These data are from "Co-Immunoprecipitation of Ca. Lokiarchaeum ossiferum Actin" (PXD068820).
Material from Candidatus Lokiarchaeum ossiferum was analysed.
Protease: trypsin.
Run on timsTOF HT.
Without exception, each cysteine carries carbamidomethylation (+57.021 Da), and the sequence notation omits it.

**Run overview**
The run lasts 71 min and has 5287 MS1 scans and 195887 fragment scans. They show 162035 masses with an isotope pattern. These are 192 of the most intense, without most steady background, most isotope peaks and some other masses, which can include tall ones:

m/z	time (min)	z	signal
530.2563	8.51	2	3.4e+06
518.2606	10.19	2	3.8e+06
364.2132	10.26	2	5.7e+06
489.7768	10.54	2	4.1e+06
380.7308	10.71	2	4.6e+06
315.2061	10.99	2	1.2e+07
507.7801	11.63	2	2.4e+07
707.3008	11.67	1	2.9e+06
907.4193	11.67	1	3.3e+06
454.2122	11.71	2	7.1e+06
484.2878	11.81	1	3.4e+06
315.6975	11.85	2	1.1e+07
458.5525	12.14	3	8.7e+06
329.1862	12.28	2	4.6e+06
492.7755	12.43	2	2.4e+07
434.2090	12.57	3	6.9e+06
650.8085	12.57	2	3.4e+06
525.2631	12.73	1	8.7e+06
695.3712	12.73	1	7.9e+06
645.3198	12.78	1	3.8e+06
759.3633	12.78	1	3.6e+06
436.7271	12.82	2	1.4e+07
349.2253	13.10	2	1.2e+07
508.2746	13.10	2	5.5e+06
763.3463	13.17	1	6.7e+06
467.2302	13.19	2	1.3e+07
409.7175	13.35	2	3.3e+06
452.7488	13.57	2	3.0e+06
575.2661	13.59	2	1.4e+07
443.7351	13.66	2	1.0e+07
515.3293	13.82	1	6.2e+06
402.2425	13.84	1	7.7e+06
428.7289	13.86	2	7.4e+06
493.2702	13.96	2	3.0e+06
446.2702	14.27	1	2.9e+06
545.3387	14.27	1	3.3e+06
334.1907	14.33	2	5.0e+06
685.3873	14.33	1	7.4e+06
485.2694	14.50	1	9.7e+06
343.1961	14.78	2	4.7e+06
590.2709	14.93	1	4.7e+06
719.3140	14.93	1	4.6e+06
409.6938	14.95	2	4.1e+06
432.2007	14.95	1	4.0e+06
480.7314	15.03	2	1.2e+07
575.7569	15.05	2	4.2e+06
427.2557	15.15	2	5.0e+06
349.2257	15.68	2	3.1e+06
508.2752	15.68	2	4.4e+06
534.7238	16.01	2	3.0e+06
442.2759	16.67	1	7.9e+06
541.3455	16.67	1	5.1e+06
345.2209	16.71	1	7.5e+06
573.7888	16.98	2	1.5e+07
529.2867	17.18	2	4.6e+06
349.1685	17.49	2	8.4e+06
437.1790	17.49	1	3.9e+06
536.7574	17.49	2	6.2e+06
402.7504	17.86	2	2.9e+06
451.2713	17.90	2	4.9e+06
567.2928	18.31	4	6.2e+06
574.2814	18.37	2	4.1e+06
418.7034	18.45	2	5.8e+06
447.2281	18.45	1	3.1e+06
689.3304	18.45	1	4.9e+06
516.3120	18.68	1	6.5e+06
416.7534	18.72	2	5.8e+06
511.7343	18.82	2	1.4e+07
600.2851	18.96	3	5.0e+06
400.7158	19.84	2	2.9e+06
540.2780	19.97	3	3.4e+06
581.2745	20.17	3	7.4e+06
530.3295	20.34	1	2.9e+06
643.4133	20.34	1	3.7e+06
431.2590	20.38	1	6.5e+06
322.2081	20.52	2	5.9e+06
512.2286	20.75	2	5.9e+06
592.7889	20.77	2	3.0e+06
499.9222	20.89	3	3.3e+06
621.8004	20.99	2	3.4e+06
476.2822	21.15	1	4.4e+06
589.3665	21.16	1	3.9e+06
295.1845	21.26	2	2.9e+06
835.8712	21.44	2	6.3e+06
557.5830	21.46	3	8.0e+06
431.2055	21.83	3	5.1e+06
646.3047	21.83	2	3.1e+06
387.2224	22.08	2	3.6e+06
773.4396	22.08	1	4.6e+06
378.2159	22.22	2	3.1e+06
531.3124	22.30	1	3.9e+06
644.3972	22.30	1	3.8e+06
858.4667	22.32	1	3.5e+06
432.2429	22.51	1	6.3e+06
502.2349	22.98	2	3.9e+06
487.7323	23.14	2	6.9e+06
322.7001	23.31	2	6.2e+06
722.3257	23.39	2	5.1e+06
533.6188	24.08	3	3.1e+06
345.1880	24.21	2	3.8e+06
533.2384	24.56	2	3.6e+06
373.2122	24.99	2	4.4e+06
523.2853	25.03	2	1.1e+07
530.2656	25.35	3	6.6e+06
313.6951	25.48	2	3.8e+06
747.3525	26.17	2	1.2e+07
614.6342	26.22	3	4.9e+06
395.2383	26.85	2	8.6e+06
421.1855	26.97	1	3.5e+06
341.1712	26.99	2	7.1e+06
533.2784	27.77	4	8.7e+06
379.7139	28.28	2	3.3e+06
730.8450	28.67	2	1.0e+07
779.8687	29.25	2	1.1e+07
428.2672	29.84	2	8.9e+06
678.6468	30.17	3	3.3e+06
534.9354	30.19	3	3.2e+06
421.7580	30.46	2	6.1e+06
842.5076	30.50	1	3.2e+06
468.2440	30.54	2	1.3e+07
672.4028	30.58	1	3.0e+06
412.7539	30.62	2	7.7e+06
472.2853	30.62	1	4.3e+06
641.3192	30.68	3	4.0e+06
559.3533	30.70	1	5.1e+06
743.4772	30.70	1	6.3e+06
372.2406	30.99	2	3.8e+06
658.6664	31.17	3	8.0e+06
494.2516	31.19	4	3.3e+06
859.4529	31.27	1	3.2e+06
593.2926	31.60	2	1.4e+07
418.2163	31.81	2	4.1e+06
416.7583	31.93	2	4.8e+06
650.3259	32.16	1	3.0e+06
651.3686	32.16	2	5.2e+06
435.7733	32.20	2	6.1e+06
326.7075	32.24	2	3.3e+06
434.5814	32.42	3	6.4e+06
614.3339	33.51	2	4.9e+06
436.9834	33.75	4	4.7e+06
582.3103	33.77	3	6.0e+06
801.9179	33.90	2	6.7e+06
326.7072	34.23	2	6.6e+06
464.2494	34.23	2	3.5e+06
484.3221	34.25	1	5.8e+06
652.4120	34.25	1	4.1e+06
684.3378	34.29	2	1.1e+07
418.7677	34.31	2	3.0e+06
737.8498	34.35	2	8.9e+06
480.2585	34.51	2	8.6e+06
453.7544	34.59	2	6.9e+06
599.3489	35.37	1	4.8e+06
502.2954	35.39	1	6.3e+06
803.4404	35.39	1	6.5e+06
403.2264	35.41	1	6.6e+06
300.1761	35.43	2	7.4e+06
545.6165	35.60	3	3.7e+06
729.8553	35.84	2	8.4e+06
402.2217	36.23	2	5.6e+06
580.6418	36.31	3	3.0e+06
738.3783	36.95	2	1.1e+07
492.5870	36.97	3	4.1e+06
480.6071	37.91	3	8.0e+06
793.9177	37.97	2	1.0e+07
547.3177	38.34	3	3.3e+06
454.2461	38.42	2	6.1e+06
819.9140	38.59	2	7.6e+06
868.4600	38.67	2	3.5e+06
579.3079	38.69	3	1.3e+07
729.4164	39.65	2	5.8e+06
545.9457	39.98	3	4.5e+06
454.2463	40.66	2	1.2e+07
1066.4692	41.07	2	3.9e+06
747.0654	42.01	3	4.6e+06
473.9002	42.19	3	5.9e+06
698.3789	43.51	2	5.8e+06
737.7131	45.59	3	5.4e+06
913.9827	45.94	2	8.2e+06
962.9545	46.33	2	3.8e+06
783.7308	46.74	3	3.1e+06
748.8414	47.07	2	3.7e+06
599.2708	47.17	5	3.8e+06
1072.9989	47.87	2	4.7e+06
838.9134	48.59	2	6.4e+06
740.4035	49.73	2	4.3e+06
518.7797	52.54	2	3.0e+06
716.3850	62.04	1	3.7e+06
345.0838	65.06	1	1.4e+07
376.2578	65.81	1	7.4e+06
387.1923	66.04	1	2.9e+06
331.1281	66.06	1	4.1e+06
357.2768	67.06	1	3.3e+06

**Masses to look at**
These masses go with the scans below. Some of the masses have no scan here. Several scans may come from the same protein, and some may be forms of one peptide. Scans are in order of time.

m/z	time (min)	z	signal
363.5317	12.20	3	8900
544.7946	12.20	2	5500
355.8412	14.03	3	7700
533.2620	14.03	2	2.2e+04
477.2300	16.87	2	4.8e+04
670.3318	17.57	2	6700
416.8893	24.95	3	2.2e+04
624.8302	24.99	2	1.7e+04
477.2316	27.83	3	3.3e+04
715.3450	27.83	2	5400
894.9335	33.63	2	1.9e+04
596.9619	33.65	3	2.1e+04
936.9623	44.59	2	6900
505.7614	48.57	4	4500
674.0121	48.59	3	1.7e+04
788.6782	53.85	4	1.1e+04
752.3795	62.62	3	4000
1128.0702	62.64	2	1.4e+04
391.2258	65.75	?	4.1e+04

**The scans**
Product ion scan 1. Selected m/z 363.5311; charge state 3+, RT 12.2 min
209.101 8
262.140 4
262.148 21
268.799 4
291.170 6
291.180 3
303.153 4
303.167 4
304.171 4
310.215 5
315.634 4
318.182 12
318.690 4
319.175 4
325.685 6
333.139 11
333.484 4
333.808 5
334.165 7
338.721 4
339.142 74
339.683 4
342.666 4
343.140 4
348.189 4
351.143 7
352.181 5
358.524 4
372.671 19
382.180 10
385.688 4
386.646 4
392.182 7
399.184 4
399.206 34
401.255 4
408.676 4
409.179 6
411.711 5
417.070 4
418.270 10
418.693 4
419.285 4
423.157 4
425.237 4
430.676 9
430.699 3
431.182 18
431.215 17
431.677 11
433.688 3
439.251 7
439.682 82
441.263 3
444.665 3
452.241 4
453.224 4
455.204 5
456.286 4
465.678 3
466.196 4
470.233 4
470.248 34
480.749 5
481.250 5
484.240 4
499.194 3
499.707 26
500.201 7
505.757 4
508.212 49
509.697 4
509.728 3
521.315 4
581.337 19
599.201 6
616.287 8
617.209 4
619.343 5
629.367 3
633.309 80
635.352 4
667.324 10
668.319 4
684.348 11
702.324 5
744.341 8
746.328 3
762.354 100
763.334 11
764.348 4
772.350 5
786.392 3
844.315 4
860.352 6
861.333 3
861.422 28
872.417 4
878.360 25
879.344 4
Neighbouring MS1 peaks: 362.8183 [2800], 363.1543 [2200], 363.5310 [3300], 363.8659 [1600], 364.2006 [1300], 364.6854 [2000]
Peptide matches:
1) KVVEYAHSR, 99%
Source protein: Fructose-bisphosphate aldolase class 2 (NEF87_000622, A0ABY6HN82)
Peak identities: {"762.354": "y6", "633.309": "y5", "399.206": "y3", "470.248": "y4", "861.422": "y7", "262.148": "y2", "372.671": "y6-H2O^2", "431.215": "y7^2", "382.180": "y3-NH3", "744.341": "y6-H2O", "616.287": "y5-NH3", "392.182": "internal VEY", "439.251": "b4-NH3", "619.343": "b5", "481.250": "y8^2 13C", "310.215": "b3-NH3", "480.749": "y8^2", "456.286": "b4", "453.224": "y4-NH3", "452.241": "y4-H2O"}

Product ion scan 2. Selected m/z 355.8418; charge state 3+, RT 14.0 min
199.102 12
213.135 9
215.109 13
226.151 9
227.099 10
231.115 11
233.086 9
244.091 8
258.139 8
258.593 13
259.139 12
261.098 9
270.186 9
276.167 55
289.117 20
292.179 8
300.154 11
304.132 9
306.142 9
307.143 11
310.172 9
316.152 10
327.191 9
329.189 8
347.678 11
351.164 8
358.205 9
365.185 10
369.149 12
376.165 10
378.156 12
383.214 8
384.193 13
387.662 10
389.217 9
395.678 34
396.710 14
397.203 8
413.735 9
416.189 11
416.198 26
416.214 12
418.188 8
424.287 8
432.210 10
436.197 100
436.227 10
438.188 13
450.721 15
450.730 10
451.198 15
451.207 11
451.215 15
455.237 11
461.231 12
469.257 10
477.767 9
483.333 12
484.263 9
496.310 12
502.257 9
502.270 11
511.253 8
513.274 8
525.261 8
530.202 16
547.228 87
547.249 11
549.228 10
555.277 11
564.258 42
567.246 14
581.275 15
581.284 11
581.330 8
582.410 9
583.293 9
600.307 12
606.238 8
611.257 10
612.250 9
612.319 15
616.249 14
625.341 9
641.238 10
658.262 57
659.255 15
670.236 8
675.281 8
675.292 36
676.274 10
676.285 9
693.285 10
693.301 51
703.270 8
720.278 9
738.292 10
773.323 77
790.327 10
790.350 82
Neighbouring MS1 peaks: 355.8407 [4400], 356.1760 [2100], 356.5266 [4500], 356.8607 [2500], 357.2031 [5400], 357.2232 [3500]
Peptide matches:
1) FKPEQCTR, 99%
Source protein: Fructose-bisphosphate aldolase class 2 (NEF87_000622, A0ABY6HN82)
Peak identities: {"436.197": "y3", "547.228": "y4-NH3", "790.350": "b6", "773.323": "b6-NH3", "276.167": "b2", "693.301": "y5", "564.258": "y4", "675.292": "y5-H2O", "395.678": "b6^2", "450.721": "y7-H2O^2", "451.215": "y7-NH3^2", "612.319": "b5-H2O", "259.139": "b2-NH3", "502.270": "b4", "676.274": "y5-NH3", "484.263": "b4-H2O", "418.188": "y3-H2O"}

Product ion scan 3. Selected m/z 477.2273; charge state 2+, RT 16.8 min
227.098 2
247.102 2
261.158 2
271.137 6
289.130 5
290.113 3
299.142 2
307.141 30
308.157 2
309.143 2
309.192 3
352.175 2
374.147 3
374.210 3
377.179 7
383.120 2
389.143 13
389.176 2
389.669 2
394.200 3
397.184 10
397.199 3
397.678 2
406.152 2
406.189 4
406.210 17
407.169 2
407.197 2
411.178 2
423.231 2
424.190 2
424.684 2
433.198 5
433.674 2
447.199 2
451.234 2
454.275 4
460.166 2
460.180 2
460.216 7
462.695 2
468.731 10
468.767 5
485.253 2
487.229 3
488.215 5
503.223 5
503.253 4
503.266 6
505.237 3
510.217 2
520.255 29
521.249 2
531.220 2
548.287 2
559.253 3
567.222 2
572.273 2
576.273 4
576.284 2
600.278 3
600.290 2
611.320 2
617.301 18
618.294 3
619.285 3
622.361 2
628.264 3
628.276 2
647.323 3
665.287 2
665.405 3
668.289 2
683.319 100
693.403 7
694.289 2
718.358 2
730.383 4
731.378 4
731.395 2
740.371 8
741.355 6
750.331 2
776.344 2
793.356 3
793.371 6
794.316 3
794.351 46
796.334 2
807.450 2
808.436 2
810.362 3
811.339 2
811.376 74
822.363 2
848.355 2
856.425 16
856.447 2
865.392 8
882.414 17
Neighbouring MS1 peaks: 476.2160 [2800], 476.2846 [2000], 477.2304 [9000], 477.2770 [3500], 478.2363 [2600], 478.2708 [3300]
Peptide matches:
1) AAQYNVCK, 99%
Source protein: Fructose-bisphosphate aldolase class 2 (NEF87_000622, A0ABY6HN82)
Peak identities: {"683.319": "y5", "811.376": "y6", "794.351": "y6-NH3", "307.141": "y2", "520.255": "y4", "406.210": "y3", "882.414": "y7", "865.392": "y7-NH3", "377.179": "internal YNV", "271.137": "b3", "503.223": "y4-NH3", "289.130": "y2-H2O", "433.198": "y7-NH3^2", "406.189": "y6^2", "647.323": "b6", "290.113": "y2-NH3", "505.237": "internal QYNV", "374.147": "internal NVC", "531.220": "b5-NH3", "397.678": "y6-NH3^2"}

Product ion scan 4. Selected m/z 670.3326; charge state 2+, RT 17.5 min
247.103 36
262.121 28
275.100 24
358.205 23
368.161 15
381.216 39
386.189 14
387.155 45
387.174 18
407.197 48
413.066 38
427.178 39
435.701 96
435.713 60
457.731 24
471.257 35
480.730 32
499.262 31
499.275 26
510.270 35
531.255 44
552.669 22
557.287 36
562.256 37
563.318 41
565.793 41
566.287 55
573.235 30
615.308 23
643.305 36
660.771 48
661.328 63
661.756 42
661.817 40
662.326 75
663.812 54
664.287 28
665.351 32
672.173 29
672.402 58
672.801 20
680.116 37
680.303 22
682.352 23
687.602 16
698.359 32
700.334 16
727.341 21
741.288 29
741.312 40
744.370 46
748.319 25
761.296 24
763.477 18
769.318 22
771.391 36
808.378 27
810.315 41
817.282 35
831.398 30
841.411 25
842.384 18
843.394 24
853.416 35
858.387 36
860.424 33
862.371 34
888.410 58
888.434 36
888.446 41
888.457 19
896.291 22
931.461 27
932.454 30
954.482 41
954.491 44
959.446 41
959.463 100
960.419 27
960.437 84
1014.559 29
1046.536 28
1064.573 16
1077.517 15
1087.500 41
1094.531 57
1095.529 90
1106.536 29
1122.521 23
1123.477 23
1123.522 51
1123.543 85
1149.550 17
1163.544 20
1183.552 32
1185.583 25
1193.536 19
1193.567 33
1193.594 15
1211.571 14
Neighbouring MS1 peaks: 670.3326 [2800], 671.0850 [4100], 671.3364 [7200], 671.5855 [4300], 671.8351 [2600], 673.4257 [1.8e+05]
Peptide matches:
1) RNDIGSTSGAYAK, 99%
Source protein: Orotidine 5'-phosphate decarboxylase (pyrF, A0ABY6I268)
Peak identities: {"661.328": "p-H2O^2", "435.713": "b9-H2O^2", "888.410": "b9", "1094.531": "a11", "407.197": "b8-H2O^2", "744.370": "b7", "954.491": "y10", "959.446": "b10", "661.817": "p-NH3^2", "381.216": "y3", "643.305": "b6", "860.424": "a9", "1193.567": "b12", "1183.552": "y12", "499.262": "b4", "831.398": "b8", "931.461": "a10", "841.411": "y9", "1122.521": "b11", "727.341": "b7-NH3", "368.161": "b3-H2O"}

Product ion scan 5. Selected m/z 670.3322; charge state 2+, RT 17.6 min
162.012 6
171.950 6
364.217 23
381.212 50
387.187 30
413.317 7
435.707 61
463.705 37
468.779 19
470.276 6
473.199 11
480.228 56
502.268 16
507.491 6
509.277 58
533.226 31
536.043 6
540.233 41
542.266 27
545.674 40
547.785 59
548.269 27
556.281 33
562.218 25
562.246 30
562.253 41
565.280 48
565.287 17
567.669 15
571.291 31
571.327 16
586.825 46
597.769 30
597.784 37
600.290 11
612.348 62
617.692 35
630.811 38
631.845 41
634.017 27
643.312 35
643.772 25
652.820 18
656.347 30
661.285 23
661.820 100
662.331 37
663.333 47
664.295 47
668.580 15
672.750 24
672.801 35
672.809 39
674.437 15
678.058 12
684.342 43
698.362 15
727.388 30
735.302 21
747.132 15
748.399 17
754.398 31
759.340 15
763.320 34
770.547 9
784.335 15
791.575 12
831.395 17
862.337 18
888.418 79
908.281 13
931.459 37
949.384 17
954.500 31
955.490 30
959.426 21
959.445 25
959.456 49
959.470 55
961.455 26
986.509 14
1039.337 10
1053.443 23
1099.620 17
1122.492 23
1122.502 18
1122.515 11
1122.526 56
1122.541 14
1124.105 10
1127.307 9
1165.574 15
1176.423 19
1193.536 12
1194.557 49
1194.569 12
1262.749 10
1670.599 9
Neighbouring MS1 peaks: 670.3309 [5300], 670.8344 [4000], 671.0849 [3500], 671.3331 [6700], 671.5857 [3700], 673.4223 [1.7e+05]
Same precursor as scan 4 and at about the same time. Recurring here: scan 4's b6, b8, b9, b10, b11, y3 and y10.
Peptide matches:
1) RNDIGSTSGAYAK, 99%
Source protein: Orotidine 5'-phosphate decarboxylase (pyrF, A0ABY6I268)
Peak identities: {"661.820": "p-NH3^2", "888.418": "b9", "435.707": "b9-H2O^2", "509.277": "y5", "480.228": "b10^2", "381.212": "y3", "959.456": "b10", "931.459": "a10", "643.312": "b6", "556.281": "b5", "954.500": "y10", "831.395": "b8", "1193.536": "b12", "1122.515": "b11"}

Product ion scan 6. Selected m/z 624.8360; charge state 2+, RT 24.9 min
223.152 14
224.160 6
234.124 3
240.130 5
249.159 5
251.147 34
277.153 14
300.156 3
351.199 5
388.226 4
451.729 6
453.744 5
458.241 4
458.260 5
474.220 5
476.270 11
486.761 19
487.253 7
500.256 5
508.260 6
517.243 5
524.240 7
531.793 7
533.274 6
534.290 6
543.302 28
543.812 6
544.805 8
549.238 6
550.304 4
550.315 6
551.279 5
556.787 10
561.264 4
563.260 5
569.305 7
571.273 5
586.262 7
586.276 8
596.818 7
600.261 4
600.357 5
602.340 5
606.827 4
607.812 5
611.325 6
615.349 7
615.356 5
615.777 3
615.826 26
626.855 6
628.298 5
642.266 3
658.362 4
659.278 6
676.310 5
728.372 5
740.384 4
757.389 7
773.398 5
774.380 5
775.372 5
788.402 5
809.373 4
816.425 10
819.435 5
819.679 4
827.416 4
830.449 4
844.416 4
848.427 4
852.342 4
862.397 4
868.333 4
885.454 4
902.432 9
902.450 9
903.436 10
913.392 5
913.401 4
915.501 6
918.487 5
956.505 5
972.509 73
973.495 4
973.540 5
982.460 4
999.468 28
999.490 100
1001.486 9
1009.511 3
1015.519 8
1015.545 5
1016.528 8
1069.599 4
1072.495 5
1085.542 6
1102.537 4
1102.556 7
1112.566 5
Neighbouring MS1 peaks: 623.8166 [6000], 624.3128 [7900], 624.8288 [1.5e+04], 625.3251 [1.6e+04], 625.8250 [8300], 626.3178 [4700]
Peptide matches:
1) YIGPARDELSK, 99%
Source protein: Fructose-bisphosphate aldolase class 2 (NEF87_000622, A0ABY6HN82)
Peak identities: {"972.509": "y9", "543.302": "y10^2", "615.826": "p-H2O^2", "486.761": "y9^2", "277.153": "b2", "476.270": "y4", "903.436": "b8 13C", "902.432": "b8", "1016.528": "b9 13C", "1015.519": "b9", "1102.556": "b10", "508.260": "b9^2", "915.501": "y8", "451.729": "b8^2", "1085.542": "b10-NH3", "534.290": "y10-H2O^2", "458.260": "y4-H2O", "773.398": "b7", "249.159": "a2", "658.362": "b6", "458.241": "y8^2"}

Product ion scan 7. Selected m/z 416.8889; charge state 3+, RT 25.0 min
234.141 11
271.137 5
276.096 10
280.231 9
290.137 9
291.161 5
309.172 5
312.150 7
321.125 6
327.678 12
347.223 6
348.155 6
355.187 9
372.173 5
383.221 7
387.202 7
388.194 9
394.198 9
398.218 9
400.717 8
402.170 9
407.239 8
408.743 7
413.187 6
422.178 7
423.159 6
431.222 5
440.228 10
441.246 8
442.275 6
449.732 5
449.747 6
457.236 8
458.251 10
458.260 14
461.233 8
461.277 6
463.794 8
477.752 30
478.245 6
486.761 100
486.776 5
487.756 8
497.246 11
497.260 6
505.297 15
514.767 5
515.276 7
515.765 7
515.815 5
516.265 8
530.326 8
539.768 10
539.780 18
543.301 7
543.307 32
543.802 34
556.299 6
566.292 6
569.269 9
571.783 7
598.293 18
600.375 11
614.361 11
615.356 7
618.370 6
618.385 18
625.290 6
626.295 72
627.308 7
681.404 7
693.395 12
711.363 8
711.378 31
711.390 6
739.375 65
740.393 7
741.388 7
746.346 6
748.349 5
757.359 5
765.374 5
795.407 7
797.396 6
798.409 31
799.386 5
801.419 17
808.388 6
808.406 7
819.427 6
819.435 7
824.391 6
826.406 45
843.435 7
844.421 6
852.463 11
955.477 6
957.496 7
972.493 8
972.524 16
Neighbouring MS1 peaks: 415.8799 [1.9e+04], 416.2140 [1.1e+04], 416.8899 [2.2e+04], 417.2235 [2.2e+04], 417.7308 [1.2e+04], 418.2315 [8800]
Same neutral mass as scan 6, in a different charge state and at about the same time. The peaks in common include that scan's y8^2, y9, y9^2 and y10^2.
Peptide matches:
1) YIGPARDELSK, 99%
Source protein: Fructose-bisphosphate aldolase class 2 (NEF87_000622, A0ABY6HN82)
Peak identities: {"486.761": "y9^2", "477.752": "y9-H2O^2", "801.419": "y7-NH3", "972.524": "y9", "458.260": "y4-H2O", "234.141": "y2", "458.251": "y8^2", "440.228": "internal PARD", "569.269": "internal PARDE", "400.717": "y7-H2O^2", "387.202": "b7^2", "543.301": "y10^2", "955.477": "y9-NH3", "478.245": "y9-NH3^2", "347.223": "y3", "431.222": "b4", "449.732": "y8-NH3^2"}

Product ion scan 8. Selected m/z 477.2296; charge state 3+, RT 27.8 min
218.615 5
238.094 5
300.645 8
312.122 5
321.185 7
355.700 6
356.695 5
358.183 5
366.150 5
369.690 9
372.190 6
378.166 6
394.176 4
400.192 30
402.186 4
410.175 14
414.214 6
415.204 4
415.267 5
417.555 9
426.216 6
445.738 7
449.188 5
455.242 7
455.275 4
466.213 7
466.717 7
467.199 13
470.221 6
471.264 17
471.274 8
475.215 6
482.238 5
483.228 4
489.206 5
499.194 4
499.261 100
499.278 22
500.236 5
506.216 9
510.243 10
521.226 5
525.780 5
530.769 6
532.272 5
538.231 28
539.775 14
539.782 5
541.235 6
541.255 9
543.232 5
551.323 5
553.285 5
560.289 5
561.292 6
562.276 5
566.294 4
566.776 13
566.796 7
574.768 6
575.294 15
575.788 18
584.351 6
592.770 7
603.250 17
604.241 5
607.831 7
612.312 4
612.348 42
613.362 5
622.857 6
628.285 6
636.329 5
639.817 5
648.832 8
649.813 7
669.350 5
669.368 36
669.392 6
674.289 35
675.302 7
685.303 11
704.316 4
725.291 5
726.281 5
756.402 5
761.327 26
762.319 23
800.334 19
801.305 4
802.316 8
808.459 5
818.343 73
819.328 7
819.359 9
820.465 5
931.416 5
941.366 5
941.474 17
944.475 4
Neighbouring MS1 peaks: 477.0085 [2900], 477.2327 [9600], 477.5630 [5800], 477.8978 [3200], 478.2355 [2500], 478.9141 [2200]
Peptide matches:
1) NREVLGSANHAFD, 99%
Source protein: Fructose-bisphosphate aldolase class 2 (NEF87_000622, A0ABY6HN82)
Peak identities: {"499.261": "b4", "818.343": "y8", "612.348": "b5", "669.368": "b6", "674.289": "y6", "400.192": "b3", "761.327": "y7", "800.334": "y8-H2O", "471.264": "a4", "603.250": "y5", "941.474": "b9", "575.294": "b11^2", "410.175": "internal SANH", "539.775": "b10^2", "566.776": "b11-NH3^2", "648.832": "b12^2", "466.717": "y9^2 13C", "466.213": "y9^2", "649.813": "y12-NH3^2", "530.769": "b10-H2O^2", "584.351": "a5", "489.206": "y4", "756.402": "b7", "931.416": "y9", "639.817": "b12-H2O^2", "482.238": "b4-NH3", "801.305": "y8-NH3", "566.294": "b11-H2O^2"}

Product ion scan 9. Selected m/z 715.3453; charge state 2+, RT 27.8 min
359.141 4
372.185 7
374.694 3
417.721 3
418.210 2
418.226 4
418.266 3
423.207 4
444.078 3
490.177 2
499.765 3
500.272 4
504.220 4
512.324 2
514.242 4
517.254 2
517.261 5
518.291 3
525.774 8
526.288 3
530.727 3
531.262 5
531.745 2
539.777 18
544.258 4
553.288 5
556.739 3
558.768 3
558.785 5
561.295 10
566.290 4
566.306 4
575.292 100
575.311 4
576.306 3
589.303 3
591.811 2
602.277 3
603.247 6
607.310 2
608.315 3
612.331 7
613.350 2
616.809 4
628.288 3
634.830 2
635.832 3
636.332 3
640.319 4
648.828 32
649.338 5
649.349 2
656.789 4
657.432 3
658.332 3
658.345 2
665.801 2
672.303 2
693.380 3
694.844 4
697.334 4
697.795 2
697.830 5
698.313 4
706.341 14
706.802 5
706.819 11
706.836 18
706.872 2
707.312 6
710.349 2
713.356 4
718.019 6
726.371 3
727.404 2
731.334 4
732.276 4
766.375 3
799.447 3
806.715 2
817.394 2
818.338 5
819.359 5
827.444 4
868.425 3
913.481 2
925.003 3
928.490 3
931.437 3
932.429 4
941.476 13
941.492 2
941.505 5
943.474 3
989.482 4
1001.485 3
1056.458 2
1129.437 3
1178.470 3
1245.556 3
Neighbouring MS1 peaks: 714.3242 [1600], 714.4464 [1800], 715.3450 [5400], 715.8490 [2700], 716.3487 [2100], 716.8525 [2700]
Same neutral mass as scan 8, in a different charge state and at about the same time. Shared peaks include scan 8's b9, b10^2, b11^2, b12^2, y5, y8 and y9.
Peptide matches:
1) NREVLGSANHAFD, 98%
Source protein: Fructose-bisphosphate aldolase class 2 (NEF87_000622, A0ABY6HN82)
Peak identities: {"575.292": "b11^2", "648.828": "b12^2", "706.836": "p-NH3^2", "539.777": "b10^2", "706.341": "p-H2O^2", "941.476": "b9", "603.247": "y5", "818.338": "y8", "531.262": "b10-NH3^2", "827.444": "b8", "640.319": "b12-NH3^2", "566.290": "b11-H2O^2", "931.437": "y9", "658.332": "y12^2", "799.447": "a8"}

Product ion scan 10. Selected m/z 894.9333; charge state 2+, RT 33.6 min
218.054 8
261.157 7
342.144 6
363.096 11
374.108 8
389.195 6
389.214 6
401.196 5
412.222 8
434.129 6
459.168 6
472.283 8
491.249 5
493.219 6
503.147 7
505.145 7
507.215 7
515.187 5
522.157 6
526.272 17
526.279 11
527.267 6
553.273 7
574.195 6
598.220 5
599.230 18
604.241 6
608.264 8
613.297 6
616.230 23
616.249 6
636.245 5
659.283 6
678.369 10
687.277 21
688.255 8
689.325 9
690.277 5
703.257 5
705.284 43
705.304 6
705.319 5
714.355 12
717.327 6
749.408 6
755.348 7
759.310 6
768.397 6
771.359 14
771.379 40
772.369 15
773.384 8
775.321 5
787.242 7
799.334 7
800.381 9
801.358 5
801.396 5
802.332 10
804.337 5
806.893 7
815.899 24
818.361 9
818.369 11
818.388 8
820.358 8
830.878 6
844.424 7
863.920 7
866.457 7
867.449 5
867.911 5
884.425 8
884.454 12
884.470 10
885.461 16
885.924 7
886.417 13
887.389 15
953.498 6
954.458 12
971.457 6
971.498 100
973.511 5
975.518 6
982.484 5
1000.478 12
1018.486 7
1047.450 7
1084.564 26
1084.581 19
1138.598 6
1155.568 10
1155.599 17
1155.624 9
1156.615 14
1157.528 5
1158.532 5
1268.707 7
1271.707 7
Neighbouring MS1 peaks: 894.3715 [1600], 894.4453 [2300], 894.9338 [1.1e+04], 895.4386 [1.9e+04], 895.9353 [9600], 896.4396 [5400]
Peptide matches:
1) TGCDSLAISIGTSHGANK, 99%
Source protein: Fructose-bisphosphate aldolase class 2 (NEF87_000622, A0ABY6HN82)
Peak identities: {"971.498": "y10", "705.284": "b7", "771.379": "y8", "815.899": "y16^2", "616.230": "b6-H2O", "687.277": "b7-H2O", "1084.581": "y11", "526.272": "y5", "887.389": "b9-H2O", "886.417": "p-NH3^2", "954.458": "y10-NH3", "714.355": "y7", "884.454": "y9", "1000.478": "b10-H2O", "818.369": "b8", "363.096": "internal CDS", "678.369": "y14^2", "1155.624": "y12", "1018.486": "b10", "1268.707": "y13", "806.893": "y16-H2O^2", "866.457": "y9-H2O", "885.924": "p-H2O^2", "503.147": "b5-H2O", "261.157": "y2", "434.129": "b4", "953.498": "y10-H2O", "389.214": "y4", "613.297": "y6", "1138.598": "y12-NH3", "1158.532": "b12-H2O"}

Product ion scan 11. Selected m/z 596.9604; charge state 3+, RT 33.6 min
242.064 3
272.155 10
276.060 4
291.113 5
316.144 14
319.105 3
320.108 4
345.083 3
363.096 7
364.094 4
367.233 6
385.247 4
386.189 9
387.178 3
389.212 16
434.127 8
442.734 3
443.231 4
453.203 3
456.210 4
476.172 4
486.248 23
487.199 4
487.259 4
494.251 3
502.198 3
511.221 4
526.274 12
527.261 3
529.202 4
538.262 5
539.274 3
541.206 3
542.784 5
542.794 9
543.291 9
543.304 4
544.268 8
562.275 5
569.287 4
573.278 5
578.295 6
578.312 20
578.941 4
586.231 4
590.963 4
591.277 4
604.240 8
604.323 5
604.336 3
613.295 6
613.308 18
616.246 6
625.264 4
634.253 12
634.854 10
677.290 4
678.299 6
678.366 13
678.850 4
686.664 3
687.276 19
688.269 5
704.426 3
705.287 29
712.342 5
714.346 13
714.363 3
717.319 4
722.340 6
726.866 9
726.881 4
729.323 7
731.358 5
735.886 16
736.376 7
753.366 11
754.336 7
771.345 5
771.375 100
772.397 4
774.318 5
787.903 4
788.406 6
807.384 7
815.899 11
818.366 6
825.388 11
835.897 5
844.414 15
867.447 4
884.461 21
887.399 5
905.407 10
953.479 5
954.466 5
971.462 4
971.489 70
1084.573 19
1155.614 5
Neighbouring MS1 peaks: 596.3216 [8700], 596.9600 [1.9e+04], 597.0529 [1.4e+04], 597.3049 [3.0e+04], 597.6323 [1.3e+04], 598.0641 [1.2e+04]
The same neutral mass as scan 10, in a different charge state and at about the same time. Recurring here: scan 10's y7, y8, y9, y10, y11, y12, y14^2 and y16^2.
Peptide matches:
1) TGCDSLAISIGTSHGANK, 99%
Source protein: Fructose-bisphosphate aldolase class 2 (NEF87_000622, A0ABY6HN82)
Peak identities: {"771.375": "y8", "971.489": "y10", "705.287": "b7", "486.248": "y10^2", "884.461": "y9", "578.312": "y12^2", "1084.573": "y11", "687.276": "b7-H2O", "613.308": "y6", "389.212": "y4", "735.886": "y15^2", "844.414": "y17^2", "714.346": "y7", "678.366": "y14^2", "526.274": "y5", "634.253": "b6", "815.899": "y16^2", "753.366": "y8-H2O", "905.407": "b9", "634.854": "y13^2", "543.291": "y11^2 13C", "386.189": "y8^2", "542.794": "y11^2", "544.268": "y16^3", "434.127": "b4", "754.336": "y8-NH3", "807.384": "y16-NH3^2", "363.096": "internal CDS", "616.246": "b6-H2O", "818.366": "b8", "887.399": "b9-H2O", "835.897": "y17-NH3^2", "953.479": "y10-H2O", "291.113": "a3", "1155.614": "y12", "954.466": "y10-NH3", "677.290": "a7", "726.881": "y15-H2O^2", "385.247": "internal SLAI", "590.963": "p-H2O^3", "867.447": "y9-NH3", "591.277": "p-NH3^3", "442.734": "y9^2", "319.105": "b3"}

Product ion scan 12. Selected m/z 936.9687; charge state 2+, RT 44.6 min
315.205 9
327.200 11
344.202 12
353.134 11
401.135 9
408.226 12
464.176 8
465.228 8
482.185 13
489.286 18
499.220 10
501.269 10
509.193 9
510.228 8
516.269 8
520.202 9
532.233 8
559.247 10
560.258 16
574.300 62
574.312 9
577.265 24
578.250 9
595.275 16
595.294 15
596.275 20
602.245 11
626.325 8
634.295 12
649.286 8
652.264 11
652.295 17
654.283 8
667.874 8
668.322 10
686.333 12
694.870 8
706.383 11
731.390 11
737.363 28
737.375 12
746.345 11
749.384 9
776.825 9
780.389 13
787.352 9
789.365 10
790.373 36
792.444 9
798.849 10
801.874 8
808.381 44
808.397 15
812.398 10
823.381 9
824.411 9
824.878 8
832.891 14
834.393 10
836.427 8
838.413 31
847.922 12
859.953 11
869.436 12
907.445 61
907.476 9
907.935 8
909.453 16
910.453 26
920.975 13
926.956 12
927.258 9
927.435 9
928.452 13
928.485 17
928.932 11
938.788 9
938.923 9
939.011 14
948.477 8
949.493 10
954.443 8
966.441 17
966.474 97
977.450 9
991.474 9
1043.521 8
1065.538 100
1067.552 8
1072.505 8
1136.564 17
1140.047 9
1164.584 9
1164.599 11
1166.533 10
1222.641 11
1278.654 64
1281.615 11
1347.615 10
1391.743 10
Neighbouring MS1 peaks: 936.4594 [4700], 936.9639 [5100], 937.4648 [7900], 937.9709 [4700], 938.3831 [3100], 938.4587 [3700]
Peptide matches:
1) SGYSSLGGVVGATYPAQMK, 99%
Source protein: Orotidine 5'-phosphate decarboxylase (pyrF, A0ABY6I268)
Peak identities: {"1065.538": "y10", "966.474": "y9", "1278.654": "y13", "574.300": "y5", "907.445": "b10", "808.381": "b9", "790.373": "b9-H2O", "838.413": "y7", "737.363": "y6", "577.265": "b6-H2O", "652.295": "b7", "1136.564": "b13", "909.453": "y8", "595.275": "b6", "928.452": "p-NH3^2", "482.185": "b5", "780.389": "a9", "634.295": "b7-H2O", "1164.599": "y11", "1281.615": "b14-H2O", "327.200": "internal LGGV", "1391.743": "y14", "464.176": "b5-H2O", "948.477": "y9-H2O"}

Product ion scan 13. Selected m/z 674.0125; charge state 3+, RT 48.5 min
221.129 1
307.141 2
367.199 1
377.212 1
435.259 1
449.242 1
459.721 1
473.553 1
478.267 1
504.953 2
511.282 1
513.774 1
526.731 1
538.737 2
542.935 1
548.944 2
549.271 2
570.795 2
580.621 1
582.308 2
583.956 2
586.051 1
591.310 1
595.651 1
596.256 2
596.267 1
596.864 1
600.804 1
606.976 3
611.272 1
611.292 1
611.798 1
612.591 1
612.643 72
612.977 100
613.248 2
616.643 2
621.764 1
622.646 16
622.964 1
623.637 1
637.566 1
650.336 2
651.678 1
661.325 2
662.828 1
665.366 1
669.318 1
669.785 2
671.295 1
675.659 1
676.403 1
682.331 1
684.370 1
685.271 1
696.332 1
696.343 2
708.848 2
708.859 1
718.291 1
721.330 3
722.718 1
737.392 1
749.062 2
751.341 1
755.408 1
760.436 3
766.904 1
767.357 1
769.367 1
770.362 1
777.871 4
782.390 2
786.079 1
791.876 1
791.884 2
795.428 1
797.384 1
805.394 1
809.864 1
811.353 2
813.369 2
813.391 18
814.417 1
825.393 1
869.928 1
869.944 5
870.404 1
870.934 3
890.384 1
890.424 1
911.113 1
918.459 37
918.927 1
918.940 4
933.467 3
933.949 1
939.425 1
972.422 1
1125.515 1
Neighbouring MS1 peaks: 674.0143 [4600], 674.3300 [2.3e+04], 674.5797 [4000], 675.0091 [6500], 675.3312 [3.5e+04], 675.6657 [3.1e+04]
Peptide matches:
1) AIPIALHLDHGADFEICK, 99%
Source protein: Fructose-bisphosphate aldolase class 2 (NEF87_000622, A0ABY6HN82)
Peak identities: {"612.977": "y16^3 13C", "612.643": "y16^3", "918.459": "y16^2", "813.391": "y14^2", "777.871": "y13^2", "721.330": "y12^2", "696.343": "y5", "650.336": "y17^3", "307.141": "y2", "811.353": "y6", "596.256": "y10^2", "549.271": "y4", "538.737": "y9^2", "939.425": "y8", "769.367": "y13-NH3^2", "869.928": "y15^2"}

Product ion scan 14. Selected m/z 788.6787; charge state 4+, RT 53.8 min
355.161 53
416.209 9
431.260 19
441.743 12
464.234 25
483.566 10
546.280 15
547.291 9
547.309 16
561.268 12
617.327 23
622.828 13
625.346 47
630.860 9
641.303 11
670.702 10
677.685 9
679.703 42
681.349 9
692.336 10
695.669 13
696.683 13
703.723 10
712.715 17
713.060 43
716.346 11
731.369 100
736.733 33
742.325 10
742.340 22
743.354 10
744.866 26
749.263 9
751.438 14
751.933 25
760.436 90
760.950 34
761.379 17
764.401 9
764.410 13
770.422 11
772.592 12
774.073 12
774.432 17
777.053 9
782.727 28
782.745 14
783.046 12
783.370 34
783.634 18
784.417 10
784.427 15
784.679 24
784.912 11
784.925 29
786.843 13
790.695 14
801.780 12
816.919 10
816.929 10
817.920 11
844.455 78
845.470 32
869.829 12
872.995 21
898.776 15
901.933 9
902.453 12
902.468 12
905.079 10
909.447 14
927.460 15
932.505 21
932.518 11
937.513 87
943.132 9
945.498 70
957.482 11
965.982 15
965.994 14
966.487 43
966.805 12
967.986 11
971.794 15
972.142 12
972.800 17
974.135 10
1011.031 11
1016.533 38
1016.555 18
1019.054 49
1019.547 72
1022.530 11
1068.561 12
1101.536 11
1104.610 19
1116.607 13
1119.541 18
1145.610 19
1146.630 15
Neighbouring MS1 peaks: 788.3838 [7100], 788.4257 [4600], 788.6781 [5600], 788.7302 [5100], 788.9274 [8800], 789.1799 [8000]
Peptide matches:
1) KLPGFPIVLHGSSSVPQEYVATINAN(deam)GGGLK, 80%
Source protein: Fructose-bisphosphate aldolase class 2 (NEF87_000622, A0ABY6HN82), if the peptide is right
Peak identities: {"731.369": "y8", "760.436": "b15^2", "937.513": "b18^2", "844.455": "y9", "1019.547": "b19^2 13C", "945.498": "y10", "355.161": "internal PQE", "1019.054": "b19^2", "625.346": "b18^3", "679.703": "b19^3", "1016.533": "y11", "751.933": "b15-NH3^2", "617.327": "y7", "872.995": "b17^2", "1145.610": "b22-H2O^2", "431.260": "y5", "712.715": "b20^3", "546.280": "y6", "751.438": "b15-H2O^2", "1068.561": "b20^2", "816.919": "y16^2", "784.417": "p-NH3^4"}

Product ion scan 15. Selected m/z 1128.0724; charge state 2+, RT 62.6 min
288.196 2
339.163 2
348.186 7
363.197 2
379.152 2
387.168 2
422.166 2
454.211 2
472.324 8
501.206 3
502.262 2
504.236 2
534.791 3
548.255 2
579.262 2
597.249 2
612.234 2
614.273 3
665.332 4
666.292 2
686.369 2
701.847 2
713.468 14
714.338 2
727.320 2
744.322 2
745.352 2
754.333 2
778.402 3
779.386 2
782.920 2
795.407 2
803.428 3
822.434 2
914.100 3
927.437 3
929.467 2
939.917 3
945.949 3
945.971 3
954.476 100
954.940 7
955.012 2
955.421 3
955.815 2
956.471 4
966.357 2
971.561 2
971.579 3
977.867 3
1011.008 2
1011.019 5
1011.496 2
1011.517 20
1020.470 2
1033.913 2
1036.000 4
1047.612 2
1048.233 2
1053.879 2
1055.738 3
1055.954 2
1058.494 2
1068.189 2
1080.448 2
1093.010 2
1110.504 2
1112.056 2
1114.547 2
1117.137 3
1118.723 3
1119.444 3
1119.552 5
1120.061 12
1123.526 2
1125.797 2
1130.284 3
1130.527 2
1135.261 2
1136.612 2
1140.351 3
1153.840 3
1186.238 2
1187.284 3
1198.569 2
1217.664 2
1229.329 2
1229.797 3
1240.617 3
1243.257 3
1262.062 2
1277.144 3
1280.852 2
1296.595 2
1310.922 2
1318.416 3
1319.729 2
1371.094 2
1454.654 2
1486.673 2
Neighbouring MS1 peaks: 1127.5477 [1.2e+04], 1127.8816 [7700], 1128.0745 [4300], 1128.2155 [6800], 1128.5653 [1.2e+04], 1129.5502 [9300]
Peptide matches:
1) YAIPGYNFNNMEQLQAIIR, 90%
Source protein: Fructose-bisphosphate aldolase class 2 (NEF87_000622, A0ABY6HN82)
Peak identities: {"954.476": "y16^2", "713.468": "y6", "472.324": "y4", "348.186": "b3", "1119.552": "p-NH3^2", "1011.019": "y17^2", "665.332": "b6", "945.971": "y16-NH3^2", "779.386": "b7", "502.262": "b5"}

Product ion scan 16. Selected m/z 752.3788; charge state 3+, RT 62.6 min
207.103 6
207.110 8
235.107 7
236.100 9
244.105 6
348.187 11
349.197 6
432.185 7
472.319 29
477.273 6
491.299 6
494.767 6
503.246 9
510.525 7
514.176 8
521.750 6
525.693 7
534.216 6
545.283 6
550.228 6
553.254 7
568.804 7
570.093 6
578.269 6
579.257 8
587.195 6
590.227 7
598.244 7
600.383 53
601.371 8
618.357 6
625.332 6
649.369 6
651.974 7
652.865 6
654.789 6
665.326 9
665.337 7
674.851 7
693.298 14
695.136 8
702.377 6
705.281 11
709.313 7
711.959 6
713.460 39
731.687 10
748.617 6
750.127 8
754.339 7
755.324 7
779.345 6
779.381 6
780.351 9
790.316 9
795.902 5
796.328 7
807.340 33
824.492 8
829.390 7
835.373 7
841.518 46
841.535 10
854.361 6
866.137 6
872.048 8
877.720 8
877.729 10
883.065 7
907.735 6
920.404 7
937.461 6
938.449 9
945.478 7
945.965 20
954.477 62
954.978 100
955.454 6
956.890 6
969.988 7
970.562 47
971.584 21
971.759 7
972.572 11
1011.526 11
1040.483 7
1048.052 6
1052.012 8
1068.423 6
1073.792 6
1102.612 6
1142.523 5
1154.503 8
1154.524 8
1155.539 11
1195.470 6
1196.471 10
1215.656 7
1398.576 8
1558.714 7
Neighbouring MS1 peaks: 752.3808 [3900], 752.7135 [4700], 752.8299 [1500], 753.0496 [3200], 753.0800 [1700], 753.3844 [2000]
Same neutral mass as scan 15, at another charge and at about the same time. Recurring here: scan 15's b3, b6, b7, y4, y6 and y16^2.
Peptide matches:
1) YAIPGYNFNNMEQLQAIIR, 99%
Source protein: Fructose-bisphosphate aldolase class 2 (NEF87_000622, A0ABY6HN82)
Peak identities: {"954.978": "y16^2 13C", "954.477": "y16^2", "600.383": "y5", "970.562": "y8", "841.518": "y7", "713.460": "y6", "472.319": "y4", "945.965": "y16-NH3^2", "693.298": "internal PGYNFN", "348.187": "b3", "665.326": "b6", "1154.524": "b10", "579.257": "internal PGYNF", "824.492": "y7-NH3", "207.110": "a2", "1215.656": "y10", "945.478": "y16-H2O^2", "1040.483": "b9", "235.107": "b2", "432.185": "internal PGYN", "779.381": "b7", "477.273": "y8-NH3^2", "795.902": "y13^2"}

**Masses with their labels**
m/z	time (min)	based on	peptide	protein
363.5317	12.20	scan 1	KVVEYAHSR	Fructose-bisphosphate aldolase class 2 (A0ABY6HN82)
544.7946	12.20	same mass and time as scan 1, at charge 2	KVVEYAHSR	Fructose-bisphosphate aldolase class 2 (A0ABY6HN82)
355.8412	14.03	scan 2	FKPEQCTR	Fructose-bisphosphate aldolase class 2 (A0ABY6HN82)
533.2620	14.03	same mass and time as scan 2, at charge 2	FKPEQCTR	Fructose-bisphosphate aldolase class 2 (A0ABY6HN82)
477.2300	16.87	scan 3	AAQYNVCK	Fructose-bisphosphate aldolase class 2 (A0ABY6HN82)
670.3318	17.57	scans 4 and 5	RNDIGSTSGAYAK	pyrF
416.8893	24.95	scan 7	YIGPARDELSK	Fructose-bisphosphate aldolase class 2 (A0ABY6HN82)
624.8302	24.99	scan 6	YIGPARDELSK	Fructose-bisphosphate aldolase class 2 (A0ABY6HN82)
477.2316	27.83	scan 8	NREVLGSANHAFD	Fructose-bisphosphate aldolase class 2 (A0ABY6HN82)
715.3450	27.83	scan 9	NREVLGSANHAFD	Fructose-bisphosphate aldolase class 2 (A0ABY6HN82)
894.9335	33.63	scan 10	TGCDSLAISIGTSHGANK	Fructose-bisphosphate aldolase class 2 (A0ABY6HN82)
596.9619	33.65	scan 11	TGCDSLAISIGTSHGANK	Fructose-bisphosphate aldolase class 2 (A0ABY6HN82)
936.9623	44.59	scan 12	SGYSSLGGVVGATYPAQMK	pyrF
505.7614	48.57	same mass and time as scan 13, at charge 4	AIPIALHLDHGADFEICK	Fructose-bisphosphate aldolase class 2 (A0ABY6HN82)
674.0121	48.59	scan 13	AIPIALHLDHGADFEICK	Fructose-bisphosphate aldolase class 2 (A0ABY6HN82)
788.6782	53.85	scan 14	KLPGFPIVLHGSSSVPQEYVATINAN(deam)GGGLK (uncertain)	Fructose-bisphosphate aldolase class 2 (A0ABY6HN82), if the peptide is right
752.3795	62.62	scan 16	YAIPGYNFNNMEQLQAIIR	Fructose-bisphosphate aldolase class 2 (A0ABY6HN82)
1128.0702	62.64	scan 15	YAIPGYNFNNMEQLQAIIR	Fructose-bisphosphate aldolase class 2 (A0ABY6HN82)
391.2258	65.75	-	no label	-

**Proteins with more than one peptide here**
- Scans 1, 2, 3, 6, 7, 8, 9, 10, 11, 13, 15 and 16: 8 peptides of Fructose-bisphosphate aldolase class 2 (NEF87_000622, A0ABY6HN82). These scans cover residues 24-42, 88-105, 133-141, 181-206, 271-278, 309-319 and 325-337 of its 337 residues. Scan 14 may belong here too.
- Scans 4, 5 and 12: 2 peptides of Orotidine 5'-phosphate decarboxylase (pyrF, A0ABY6I268). These scans cover residues 105-117 and 221-239 of its 329 residues.